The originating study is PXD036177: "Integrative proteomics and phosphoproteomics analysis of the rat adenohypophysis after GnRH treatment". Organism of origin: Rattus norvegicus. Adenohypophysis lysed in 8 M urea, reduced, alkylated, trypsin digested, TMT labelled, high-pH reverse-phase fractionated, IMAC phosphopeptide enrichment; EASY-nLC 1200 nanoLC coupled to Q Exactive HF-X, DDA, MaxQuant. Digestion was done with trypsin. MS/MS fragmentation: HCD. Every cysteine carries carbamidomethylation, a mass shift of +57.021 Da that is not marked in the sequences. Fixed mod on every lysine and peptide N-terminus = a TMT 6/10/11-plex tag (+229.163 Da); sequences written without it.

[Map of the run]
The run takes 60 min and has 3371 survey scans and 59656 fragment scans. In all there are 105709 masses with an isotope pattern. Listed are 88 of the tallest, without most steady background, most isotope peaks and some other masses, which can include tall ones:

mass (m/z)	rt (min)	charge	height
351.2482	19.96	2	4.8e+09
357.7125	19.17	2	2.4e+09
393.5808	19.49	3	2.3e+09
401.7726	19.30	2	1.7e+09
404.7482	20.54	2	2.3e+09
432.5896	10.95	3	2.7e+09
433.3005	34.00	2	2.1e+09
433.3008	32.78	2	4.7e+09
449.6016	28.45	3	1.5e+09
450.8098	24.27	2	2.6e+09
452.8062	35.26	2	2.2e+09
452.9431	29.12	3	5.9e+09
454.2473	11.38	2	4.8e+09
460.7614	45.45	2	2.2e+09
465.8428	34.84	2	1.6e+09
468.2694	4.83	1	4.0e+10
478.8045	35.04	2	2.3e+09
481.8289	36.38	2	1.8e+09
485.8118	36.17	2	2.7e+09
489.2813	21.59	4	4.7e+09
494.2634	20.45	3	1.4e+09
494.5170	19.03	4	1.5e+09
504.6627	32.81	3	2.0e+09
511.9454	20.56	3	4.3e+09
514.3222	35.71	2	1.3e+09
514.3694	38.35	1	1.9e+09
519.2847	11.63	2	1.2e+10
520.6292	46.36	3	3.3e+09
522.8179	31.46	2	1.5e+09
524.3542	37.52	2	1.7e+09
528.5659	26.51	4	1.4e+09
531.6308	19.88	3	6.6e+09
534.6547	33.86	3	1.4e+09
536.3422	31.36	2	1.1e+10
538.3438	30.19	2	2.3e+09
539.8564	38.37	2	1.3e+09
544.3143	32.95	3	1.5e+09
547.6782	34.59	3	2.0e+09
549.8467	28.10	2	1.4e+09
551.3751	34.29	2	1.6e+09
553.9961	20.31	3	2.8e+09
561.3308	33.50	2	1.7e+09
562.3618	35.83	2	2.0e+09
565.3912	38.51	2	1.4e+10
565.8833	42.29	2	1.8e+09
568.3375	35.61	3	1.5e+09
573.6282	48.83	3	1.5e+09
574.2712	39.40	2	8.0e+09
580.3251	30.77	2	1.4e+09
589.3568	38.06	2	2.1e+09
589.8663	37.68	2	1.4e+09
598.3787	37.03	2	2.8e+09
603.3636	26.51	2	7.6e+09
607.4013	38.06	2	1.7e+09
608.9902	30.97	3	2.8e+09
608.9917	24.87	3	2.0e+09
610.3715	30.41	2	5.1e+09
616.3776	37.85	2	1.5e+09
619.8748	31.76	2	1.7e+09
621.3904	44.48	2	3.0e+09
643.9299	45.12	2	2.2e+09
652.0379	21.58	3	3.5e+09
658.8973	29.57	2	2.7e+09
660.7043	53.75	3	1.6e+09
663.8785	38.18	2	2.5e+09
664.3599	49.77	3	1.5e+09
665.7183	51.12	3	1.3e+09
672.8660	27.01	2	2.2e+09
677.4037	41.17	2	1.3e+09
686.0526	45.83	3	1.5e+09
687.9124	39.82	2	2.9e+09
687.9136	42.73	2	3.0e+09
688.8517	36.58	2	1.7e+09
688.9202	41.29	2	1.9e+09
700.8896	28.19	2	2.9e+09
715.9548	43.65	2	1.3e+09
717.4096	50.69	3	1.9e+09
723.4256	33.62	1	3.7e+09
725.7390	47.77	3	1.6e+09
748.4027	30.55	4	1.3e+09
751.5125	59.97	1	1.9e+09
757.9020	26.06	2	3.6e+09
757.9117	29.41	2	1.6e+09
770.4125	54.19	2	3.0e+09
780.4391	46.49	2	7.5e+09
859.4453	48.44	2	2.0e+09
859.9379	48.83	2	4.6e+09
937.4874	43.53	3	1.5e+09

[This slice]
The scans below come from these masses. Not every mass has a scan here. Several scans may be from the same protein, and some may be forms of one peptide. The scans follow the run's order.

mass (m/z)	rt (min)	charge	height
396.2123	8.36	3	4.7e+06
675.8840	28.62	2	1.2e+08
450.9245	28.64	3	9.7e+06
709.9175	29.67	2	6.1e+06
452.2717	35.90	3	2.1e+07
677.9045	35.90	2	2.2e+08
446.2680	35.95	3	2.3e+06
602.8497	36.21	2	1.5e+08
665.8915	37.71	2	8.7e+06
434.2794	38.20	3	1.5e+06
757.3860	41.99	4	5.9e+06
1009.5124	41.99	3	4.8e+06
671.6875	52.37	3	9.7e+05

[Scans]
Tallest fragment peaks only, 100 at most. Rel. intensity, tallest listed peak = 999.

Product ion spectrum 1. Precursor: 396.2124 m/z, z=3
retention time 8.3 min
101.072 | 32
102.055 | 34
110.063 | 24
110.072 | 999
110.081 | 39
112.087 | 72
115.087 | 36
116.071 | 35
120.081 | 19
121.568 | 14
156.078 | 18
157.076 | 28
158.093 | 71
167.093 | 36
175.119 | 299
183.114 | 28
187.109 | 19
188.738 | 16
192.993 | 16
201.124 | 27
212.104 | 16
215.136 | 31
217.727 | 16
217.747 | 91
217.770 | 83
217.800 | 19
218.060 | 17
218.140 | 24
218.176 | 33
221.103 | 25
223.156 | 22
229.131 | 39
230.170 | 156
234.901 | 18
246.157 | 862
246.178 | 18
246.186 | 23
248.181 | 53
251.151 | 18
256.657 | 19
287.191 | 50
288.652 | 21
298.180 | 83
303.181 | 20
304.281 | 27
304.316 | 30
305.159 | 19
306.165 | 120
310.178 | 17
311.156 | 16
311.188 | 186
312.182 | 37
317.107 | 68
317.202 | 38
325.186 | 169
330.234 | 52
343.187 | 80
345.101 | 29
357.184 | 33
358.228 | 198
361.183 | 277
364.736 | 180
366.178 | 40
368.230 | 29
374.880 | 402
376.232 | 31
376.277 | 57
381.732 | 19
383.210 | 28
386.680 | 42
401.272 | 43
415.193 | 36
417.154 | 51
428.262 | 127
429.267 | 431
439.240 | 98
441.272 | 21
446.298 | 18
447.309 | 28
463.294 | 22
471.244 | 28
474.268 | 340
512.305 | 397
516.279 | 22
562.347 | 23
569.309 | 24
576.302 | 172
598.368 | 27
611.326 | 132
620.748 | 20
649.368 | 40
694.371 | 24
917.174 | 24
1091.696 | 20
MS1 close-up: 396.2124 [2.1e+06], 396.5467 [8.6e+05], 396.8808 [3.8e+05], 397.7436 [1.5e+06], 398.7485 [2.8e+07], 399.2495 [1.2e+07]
Explained peaks:
101.072 imm Q
110.072 imm H
112.087 imm R-NH3
158.093 y1-NH3
175.119 y1
223.156 HL-CO internal
229.131 y2-NH3
230.170 whole tag
246.157 y2
251.151 HL internal
306.165 y5^2+
330.234 a1
357.184 b4^2+
358.228 b1
361.183 y3
366.178 HLD internal
374.880 precursor-CH4SO^3+
401.272 a2
429.267 b2
471.244 b6^2+
474.268 y4
512.305 b3-CH4SO
576.302 b3
611.326 y5
Call: QAM[Oxidation]HLDAR
Confidence: secure
Source protein: UPF2, regulator of nonsense mediated mRNA decay (Upf2, A0ABK0L3P4)

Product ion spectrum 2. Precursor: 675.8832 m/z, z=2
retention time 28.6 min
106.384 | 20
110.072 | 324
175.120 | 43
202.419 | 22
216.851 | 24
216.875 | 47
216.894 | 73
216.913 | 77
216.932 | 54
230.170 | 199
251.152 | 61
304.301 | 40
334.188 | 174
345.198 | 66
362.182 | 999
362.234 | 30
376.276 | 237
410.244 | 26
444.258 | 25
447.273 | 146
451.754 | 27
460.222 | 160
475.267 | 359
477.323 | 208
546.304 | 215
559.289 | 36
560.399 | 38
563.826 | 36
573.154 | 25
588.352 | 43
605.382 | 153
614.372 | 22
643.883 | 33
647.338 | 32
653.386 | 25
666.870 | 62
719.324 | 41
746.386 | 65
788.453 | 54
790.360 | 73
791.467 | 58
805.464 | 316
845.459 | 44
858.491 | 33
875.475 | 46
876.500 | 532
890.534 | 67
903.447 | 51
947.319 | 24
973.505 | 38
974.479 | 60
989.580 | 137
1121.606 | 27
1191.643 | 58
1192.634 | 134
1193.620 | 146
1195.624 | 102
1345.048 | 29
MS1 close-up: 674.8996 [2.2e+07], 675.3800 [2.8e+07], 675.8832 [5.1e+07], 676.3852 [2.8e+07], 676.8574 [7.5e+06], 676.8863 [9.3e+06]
Explained peaks:
230.170 whole tag
345.198 b1
376.276 y1
460.222 b2
559.289 b3
560.399 y3
666.870 precursor-NH3^2+
719.324 b4
790.360 b5
791.467 y5
890.534 y6
903.447 b6
974.479 b7
Call: DDVCAIAK with an M+1 precursor
Confidence: secure
Source protein: Di-N-acetylchitobiase (Ctbs, Q01460)

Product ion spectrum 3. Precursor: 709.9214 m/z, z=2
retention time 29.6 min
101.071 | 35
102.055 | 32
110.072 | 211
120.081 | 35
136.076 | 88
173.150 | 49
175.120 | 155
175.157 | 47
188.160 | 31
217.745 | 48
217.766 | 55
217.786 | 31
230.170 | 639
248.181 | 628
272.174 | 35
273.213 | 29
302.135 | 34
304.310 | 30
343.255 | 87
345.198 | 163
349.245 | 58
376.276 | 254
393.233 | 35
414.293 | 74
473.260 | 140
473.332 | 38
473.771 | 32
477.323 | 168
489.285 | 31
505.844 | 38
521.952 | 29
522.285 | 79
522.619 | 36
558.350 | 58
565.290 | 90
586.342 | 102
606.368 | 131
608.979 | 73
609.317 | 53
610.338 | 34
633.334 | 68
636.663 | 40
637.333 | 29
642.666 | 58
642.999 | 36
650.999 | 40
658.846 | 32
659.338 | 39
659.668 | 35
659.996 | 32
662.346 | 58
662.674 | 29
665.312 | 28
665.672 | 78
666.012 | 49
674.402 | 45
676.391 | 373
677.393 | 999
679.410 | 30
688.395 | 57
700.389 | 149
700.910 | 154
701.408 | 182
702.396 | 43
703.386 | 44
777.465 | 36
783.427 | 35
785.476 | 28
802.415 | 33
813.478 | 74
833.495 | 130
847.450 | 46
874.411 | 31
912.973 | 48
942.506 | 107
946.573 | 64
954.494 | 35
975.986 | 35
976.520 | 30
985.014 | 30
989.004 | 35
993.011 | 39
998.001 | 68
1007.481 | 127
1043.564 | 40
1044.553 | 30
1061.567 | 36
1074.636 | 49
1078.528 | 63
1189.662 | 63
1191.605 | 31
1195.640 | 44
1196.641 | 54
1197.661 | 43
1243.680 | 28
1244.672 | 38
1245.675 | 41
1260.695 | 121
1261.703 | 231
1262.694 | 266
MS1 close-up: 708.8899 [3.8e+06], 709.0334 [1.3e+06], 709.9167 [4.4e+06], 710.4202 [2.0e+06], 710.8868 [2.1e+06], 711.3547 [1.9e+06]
Explained peaks:
101.071 imm Q
102.055 imm E
230.170 whole tag
345.198 b1
376.276 y1
473.260 b2
477.323 y2
558.350 a3
586.342 b3
606.368 y3
700.389 b4
700.910 precursor-H2O^2+
701.408 precursor-NH3^2+
785.476 a5
813.478 b5
833.495 y5
942.506 b6
946.573 y6
1043.564 b7
1074.636 y7
Call: DQINIETK
Confidence: secure
Source protein: UPF2, regulator of nonsense mediated mRNA decay (Upf2, A0ABK0L3P4)

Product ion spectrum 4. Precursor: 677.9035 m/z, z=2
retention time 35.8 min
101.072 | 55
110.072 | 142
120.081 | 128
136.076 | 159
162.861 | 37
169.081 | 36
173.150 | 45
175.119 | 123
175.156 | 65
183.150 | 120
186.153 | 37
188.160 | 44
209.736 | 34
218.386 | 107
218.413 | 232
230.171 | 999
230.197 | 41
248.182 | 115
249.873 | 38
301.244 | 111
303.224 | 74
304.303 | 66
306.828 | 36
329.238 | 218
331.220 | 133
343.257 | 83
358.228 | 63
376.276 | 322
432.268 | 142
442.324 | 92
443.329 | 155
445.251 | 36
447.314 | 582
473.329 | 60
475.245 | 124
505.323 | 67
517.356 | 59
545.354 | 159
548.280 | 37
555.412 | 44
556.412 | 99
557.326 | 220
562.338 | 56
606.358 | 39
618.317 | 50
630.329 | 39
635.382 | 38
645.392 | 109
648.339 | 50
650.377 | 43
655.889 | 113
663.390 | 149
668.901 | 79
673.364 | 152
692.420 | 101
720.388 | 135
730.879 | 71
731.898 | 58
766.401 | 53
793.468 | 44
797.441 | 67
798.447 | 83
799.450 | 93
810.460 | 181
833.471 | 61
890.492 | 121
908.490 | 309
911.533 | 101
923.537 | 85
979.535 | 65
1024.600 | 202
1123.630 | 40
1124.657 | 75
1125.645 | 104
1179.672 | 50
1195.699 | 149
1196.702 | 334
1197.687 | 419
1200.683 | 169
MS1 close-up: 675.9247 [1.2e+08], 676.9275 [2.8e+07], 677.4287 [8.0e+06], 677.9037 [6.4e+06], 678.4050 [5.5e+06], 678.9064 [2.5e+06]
Explained peaks:
120.081 imm F
230.171 whole tag
303.224 a1
331.220 b1
376.276 y1
432.268 b2
447.314 y2
517.356 a3
545.354 b3
562.338 y3
663.390 y4
668.901 precursor-H2O^2+
692.420 b4
793.468 b5
810.460 y5
890.492 b6-H2O
908.490 b6
923.537 y6
979.535 b7
1024.600 y7
Call: TTIFTDAK
Confidence: secure
Source protein: Elongin-B (Elob, P62870)

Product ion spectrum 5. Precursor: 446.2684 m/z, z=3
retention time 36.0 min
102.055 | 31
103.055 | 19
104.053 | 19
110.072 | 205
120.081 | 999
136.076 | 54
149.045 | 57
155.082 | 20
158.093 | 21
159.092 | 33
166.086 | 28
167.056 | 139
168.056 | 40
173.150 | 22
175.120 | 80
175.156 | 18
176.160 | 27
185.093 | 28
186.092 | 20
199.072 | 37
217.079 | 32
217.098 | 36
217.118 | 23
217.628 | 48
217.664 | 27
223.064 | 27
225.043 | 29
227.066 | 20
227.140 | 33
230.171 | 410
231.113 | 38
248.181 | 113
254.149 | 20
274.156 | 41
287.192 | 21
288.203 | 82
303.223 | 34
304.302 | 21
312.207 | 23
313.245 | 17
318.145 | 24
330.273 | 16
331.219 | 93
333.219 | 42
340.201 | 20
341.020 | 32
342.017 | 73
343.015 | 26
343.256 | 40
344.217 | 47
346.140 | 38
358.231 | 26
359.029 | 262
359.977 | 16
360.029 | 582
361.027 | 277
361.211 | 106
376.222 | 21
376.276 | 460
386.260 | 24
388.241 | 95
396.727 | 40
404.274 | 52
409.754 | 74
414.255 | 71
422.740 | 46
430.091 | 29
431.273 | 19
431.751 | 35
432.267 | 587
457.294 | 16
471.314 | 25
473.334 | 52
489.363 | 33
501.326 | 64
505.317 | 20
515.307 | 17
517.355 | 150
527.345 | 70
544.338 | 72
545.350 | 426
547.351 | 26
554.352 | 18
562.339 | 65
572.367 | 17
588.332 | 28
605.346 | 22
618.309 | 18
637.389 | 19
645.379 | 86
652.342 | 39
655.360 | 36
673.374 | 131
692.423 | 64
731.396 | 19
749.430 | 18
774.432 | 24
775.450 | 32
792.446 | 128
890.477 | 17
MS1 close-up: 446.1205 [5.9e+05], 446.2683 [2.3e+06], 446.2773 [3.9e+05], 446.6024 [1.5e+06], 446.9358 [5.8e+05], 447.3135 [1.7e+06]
Relative to scan 4, the neutral mass is about 18.01 Da lighter. The peaks in common include that scan's b1, b2, b3, b4, y1 and y3. Moved by the same mass: that scan's b5 to 775.450, b6 to 890.477, y4 to 645.379, y5 to 792.446.
Explained peaks:
120.081 imm F
199.072 T[Dehydrated]D internal
230.171 whole tag
231.113 FT[Dehydrated] internal
303.223 a1
331.219 b1
346.140 FT[Dehydrated]D internal
376.276 y1
396.727 y5^2+
404.274 a2
414.255 b2-H2O
432.267 b2
517.355 a3
527.345 b3-H2O
545.350 b3
562.339 y3
645.379 y4
692.423 b4
774.432 y5-H2O
775.450 b5
792.446 y5
890.477 b6
Call: TTIFT[Dehydrated]DAK
Confidence: probable
Runners-up: TTIFTD[Dehydrated]AK (outside chance)
Source protein: Elongin-B (Elob, P62870)

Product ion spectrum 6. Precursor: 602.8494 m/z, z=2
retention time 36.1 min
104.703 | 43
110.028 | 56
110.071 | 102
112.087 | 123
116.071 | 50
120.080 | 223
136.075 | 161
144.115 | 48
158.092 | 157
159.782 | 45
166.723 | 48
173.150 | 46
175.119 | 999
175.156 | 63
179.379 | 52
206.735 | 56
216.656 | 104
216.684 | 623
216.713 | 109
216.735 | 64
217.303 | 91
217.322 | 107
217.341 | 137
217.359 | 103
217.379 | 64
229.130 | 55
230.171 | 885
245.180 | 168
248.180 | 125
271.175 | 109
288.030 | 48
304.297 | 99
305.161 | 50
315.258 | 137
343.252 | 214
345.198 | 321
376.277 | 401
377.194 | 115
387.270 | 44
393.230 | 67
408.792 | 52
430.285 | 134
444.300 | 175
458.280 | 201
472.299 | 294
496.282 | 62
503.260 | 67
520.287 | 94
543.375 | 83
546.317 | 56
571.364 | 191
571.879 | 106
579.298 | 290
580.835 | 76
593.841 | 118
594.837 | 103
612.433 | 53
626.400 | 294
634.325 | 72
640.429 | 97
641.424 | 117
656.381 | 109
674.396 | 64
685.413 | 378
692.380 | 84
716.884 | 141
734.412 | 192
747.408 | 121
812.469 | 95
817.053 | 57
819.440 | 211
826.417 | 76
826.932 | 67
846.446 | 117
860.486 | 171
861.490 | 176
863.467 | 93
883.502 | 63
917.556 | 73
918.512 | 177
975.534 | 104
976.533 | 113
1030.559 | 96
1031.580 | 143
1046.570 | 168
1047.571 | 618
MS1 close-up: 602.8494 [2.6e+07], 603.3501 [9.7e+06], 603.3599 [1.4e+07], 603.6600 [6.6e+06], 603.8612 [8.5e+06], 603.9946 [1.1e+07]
Explained peaks:
112.087 imm R-NH3
120.080 imm F
158.092 y1-NH3
175.119 y1
230.171 whole tag
305.161 y2-NH3
345.198 b1
430.285 a2
458.280 b2
503.260 y4-NH3
520.287 y4
543.375 a3
571.364 b3
593.841 precursor-H2O^2+
634.325 y5
685.413 b4
747.408 y6
860.486 y7
861.490 y7 M+1
883.502 b6
1030.559 b7
Call: DIINPTFR
Confidence: secure
Source protein: Di-N-acetylchitobiase (Ctbs, Q01460)

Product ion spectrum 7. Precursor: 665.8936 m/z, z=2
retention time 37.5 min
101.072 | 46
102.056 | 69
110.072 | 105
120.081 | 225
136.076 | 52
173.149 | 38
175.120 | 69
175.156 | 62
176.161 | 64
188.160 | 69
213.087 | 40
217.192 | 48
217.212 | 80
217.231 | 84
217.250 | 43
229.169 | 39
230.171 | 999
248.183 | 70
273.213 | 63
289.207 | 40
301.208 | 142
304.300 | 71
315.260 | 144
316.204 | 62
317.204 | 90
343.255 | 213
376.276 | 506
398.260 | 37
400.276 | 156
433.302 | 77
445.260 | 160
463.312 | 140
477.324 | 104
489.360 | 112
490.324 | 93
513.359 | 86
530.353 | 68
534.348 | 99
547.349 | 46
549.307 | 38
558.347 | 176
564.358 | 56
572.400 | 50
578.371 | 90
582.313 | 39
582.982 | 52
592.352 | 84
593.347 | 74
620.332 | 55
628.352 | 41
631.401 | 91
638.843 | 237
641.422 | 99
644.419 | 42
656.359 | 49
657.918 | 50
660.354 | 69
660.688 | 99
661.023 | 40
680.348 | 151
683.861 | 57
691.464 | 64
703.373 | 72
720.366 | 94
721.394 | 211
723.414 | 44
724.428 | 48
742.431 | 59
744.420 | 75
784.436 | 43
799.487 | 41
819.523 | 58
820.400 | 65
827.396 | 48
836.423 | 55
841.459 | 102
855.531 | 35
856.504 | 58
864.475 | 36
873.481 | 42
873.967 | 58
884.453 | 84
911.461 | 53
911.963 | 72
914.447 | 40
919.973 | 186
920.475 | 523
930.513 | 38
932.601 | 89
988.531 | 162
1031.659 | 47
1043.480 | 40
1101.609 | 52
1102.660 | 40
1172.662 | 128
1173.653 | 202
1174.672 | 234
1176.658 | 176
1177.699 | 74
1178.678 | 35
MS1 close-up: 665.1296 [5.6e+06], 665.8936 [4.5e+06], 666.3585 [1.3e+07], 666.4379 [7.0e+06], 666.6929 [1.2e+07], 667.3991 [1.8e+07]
Explained peaks:
120.081 imm F
136.076 imm Y
230.171 whole tag
315.260 a1
343.255 b1
376.276 y1
477.324 y2
490.324 b2
547.349 b3
564.358 y3
784.436 y5
841.459 y6
988.531 y7
Call: IFGGYSTK
Confidence: secure
Source protein: Complement C1s subcomponent (C1s, Q6P6T1)
Another precursor seems to contribute: AVIQLTTK (2+, m/z 666.44): b2 400.276, b3 513.359, y3 578.371, b4 641.422, y6 932.601

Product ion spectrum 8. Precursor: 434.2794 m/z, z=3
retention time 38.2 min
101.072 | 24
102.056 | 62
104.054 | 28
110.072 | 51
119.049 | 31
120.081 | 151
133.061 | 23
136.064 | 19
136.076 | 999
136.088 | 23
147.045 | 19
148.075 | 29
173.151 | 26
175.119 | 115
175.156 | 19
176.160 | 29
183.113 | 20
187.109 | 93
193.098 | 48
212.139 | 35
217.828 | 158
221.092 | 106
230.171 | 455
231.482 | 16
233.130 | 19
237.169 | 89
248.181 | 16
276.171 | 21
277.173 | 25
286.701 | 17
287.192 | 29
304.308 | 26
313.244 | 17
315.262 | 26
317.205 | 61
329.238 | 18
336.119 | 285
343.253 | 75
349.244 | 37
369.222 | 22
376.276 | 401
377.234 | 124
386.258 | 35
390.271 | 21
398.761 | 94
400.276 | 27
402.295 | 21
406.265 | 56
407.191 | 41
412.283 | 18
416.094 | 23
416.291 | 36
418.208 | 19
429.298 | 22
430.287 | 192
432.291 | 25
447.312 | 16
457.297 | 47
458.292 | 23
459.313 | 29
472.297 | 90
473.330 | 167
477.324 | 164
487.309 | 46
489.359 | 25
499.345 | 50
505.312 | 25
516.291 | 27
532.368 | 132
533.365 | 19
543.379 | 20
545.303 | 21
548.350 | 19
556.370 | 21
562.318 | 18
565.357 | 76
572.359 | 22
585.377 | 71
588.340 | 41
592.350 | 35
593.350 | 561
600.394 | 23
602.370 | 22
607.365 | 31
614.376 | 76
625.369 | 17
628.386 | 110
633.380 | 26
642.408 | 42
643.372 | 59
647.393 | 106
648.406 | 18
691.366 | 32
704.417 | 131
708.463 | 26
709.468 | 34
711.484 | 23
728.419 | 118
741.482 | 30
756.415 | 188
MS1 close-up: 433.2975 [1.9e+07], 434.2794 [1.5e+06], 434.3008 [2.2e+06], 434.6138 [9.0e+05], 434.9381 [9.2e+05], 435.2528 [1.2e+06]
Explained peaks:
102.056 imm E
230.171 whole tag
237.169 y2^2+
329.238 b1
376.276 y1
386.258 b2
458.292 y6^2+
473.330 y2
499.345 b3
600.394 a4
628.386 b4
741.482 b5
Call: VGLELSPK
Confidence: probable
Source protein: N-lysine methyltransferase SETD6 (Setd6, D3ZSK5)

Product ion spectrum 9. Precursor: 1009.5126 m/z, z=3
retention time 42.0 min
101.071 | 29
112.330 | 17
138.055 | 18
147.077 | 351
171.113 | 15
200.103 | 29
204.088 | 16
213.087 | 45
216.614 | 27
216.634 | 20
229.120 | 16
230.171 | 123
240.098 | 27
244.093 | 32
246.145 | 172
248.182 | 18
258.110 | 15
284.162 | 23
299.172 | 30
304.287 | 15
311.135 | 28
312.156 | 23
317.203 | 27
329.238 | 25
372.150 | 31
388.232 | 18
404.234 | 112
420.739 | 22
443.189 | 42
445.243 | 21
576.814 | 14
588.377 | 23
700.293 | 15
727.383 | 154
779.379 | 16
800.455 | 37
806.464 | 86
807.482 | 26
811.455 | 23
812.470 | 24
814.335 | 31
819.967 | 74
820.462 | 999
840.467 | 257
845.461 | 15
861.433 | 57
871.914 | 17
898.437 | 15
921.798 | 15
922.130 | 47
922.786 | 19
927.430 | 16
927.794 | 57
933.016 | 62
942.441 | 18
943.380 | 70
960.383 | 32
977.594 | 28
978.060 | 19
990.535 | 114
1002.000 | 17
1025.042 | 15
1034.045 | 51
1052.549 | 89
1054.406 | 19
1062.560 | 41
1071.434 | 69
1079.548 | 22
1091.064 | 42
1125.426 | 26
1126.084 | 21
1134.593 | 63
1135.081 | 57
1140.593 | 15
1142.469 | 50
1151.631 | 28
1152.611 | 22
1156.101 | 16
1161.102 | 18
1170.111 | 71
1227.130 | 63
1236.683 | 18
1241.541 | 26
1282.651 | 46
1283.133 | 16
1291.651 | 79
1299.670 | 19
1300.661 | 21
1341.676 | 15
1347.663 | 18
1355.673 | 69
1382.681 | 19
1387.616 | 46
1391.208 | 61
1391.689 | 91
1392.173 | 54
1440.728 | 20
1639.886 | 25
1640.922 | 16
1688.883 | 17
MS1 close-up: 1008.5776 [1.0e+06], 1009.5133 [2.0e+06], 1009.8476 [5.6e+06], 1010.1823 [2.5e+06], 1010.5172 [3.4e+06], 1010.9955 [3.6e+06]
Explained peaks:
101.071 imm Q
147.077 y1
171.113 AV internal
200.103 QA internal
213.087 PD internal
229.120 y2-NH3
230.171 whole tag
240.098 EQ-H2O internal
244.093 QD internal
246.145 y2
258.110 EQ internal
299.172 y3-H2O
312.156 PDV internal
317.203 b1
372.150 NEQ internal
404.234 b2
443.189 ANEQ internal
445.243 y4
588.377 VMK internal
727.383 b5
800.455 PDVMK internal
811.455 b11-H2O^2+
812.470 a6
820.462 b11^2+
840.467 b6
933.016 b13^2+
942.441 y10-H2O
990.535 b14^2+
1025.042 b15-H2O^2+
1034.045 b15^2+
1052.549 b8
1062.560 b16^2+
1091.064 b17^2+
1126.084 b18-NH3^2+
1134.593 b18^2+
1151.631 b9
1161.102 b19-H2O^2+
1170.111 b19^2+
1227.130 b20^2+
1282.651 b10
1283.133 b21-NH3^2+
1291.651 b21^2+
1355.673 b22^2+
1382.681 b23-NH3^2+
1387.616 y14
1391.208 b23^2+
1440.728 b24^2+
Call: SSPPELPDVMKPQDSGGSANEQAVQ
Confidence: secure
Source protein: Elongin-B (Elob, P62870)

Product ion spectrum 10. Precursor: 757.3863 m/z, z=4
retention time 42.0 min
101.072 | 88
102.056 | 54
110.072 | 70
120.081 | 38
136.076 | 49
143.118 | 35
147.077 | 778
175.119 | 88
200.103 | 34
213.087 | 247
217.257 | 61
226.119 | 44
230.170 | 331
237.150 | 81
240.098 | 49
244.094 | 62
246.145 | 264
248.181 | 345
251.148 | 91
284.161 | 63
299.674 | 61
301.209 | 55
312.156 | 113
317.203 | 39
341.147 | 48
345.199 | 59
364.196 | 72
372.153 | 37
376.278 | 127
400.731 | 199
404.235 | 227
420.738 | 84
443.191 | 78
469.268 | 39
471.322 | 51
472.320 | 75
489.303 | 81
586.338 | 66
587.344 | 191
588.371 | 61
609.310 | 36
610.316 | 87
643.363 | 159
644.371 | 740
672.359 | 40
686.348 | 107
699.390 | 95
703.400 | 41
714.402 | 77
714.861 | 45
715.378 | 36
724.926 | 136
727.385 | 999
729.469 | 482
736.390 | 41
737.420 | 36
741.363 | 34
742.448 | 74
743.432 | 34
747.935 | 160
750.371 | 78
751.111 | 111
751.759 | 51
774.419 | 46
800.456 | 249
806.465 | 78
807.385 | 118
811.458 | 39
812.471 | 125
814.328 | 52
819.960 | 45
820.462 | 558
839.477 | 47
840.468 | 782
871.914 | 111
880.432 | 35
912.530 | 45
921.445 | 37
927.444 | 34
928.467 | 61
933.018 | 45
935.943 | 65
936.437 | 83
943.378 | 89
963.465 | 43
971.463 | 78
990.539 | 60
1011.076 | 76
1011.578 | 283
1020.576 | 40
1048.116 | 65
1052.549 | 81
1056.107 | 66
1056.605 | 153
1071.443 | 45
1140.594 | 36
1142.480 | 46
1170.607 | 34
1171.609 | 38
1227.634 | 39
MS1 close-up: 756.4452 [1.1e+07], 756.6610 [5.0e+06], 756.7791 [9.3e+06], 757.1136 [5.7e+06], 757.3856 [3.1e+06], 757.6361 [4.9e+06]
The same neutral mass as scan 9, in a different charge state and at about the same time. Shared peaks include that scan's b5, b6, b8, b11^2+, b13^2+, b14^2+, y1 and y2.
Explained peaks:
101.072 imm Q
102.056 imm E
147.077 y1
230.170 whole tag
246.145 y2
312.156 PDV internal
317.203 b1
341.147 PQD internal
372.153 NEQ internal
404.235 b2
443.191 ANEQ internal
588.371 VMK internal
699.390 a5
703.400 DVMK internal
727.385 b5
800.456 PDVMK internal
811.458 b11-H2O^2+
812.471 a6
820.462 b11^2+
840.468 b6
933.018 b13^2+
990.539 b14^2+
1052.549 b8
Call: SSPPELPDVMKPQDSGGSANEQAVQ
Confidence: probable
Source protein: Elongin-B (Elob, P62870)

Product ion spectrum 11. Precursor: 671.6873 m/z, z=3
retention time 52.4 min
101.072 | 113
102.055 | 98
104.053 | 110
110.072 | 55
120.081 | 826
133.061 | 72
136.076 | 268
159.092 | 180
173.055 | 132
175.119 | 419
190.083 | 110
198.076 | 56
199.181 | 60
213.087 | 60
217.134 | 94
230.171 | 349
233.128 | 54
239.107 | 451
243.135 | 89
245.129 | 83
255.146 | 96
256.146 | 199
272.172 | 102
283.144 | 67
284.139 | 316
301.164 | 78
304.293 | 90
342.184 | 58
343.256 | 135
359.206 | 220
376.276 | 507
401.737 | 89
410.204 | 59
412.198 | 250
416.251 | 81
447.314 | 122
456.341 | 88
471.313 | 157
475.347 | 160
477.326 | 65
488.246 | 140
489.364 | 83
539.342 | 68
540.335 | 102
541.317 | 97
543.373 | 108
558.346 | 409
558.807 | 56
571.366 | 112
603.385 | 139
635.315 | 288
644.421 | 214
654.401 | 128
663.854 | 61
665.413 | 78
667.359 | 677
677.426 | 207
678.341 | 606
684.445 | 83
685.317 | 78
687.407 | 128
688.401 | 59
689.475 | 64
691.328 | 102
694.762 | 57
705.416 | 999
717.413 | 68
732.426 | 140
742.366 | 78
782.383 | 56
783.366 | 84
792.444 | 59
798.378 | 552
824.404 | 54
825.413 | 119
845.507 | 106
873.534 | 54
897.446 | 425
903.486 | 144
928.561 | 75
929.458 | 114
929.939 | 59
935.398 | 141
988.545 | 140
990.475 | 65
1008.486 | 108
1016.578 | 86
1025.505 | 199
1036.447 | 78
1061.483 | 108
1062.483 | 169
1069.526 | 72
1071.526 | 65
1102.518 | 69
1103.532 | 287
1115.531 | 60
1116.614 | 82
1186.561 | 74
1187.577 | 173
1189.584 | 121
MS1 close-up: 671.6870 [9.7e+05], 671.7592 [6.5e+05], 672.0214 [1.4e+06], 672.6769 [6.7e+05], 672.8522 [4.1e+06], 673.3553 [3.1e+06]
Explained peaks:
101.072 imm Q
102.055 imm E
120.081 imm F
136.076 imm Y
159.092 imm W
175.119 y1
230.171 whole tag
255.146 y2-NH3
272.172 y2
343.256 b1
359.206 y3
412.198 PWQ internal
471.313 b2
488.246 y4
540.335 b3-H2O
541.317 b3-NH3
558.346 b3
635.315 y5
687.407 b4-H2O
705.416 b4
798.378 y6
897.446 y7
988.545 b6
1008.486 y8-NH3
1025.505 y8
1116.614 b7
Call: IQSFPWQVYFESPR
Confidence: secure
Source protein: Complement C1s subcomponent (C1s, Q6P6T1)

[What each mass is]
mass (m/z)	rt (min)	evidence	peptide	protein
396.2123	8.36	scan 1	QAM[Oxidation]HLDAR	Upf2
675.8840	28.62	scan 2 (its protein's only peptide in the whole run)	DDVCAIAK with an M+1 precursor	Ctbs (rests on one peptide)
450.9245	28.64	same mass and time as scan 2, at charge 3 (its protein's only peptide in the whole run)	DDVCAIAK with an M+1 precursor	Ctbs (rests on one peptide)
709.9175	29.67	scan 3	DQINIETK	Upf2
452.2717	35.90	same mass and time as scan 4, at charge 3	TTIFTDAK	Elob
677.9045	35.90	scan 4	TTIFTDAK	Elob
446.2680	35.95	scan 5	TTIFT[Dehydrated]DAK (site uncertain)	Elob
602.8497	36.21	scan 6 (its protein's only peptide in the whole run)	DIINPTFR	Ctbs (rests on one peptide)
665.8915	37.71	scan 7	IFGGYSTK	C1s
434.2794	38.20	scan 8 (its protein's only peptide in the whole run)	VGLELSPK	Setd6 (rests on one peptide)
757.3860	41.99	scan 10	SSPPELPDVMKPQDSGGSANEQAVQ	Elob
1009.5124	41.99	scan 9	SSPPELPDVMKPQDSGGSANEQAVQ	Elob
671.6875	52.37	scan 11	IQSFPWQVYFESPR	C1s

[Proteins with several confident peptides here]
- Scans 1 and 3: 2 peptides of UPF2, regulator of nonsense mediated mRNA decay (Upf2, A0ABK0L3P4). These scans cover residues 662-669 and 742-749 of its 1277 residues.
- Scans 2 and 6: 2 peptides of Di-N-acetylchitobiase (Ctbs, Q01460). These scans cover residues 97-104 and 251-258 of its 367 residues.
- Scans 4, 5, 9 and 10: 2 peptides of Elongin-B (Elob, P62870). These scans cover residues 12-19 and 94-118 of its 118 residues.
- Scans 7 and 11: 2 peptides of Complement C1s subcomponent (C1s, Q6P6T1). These scans cover residues 438-459 of its 688 residues.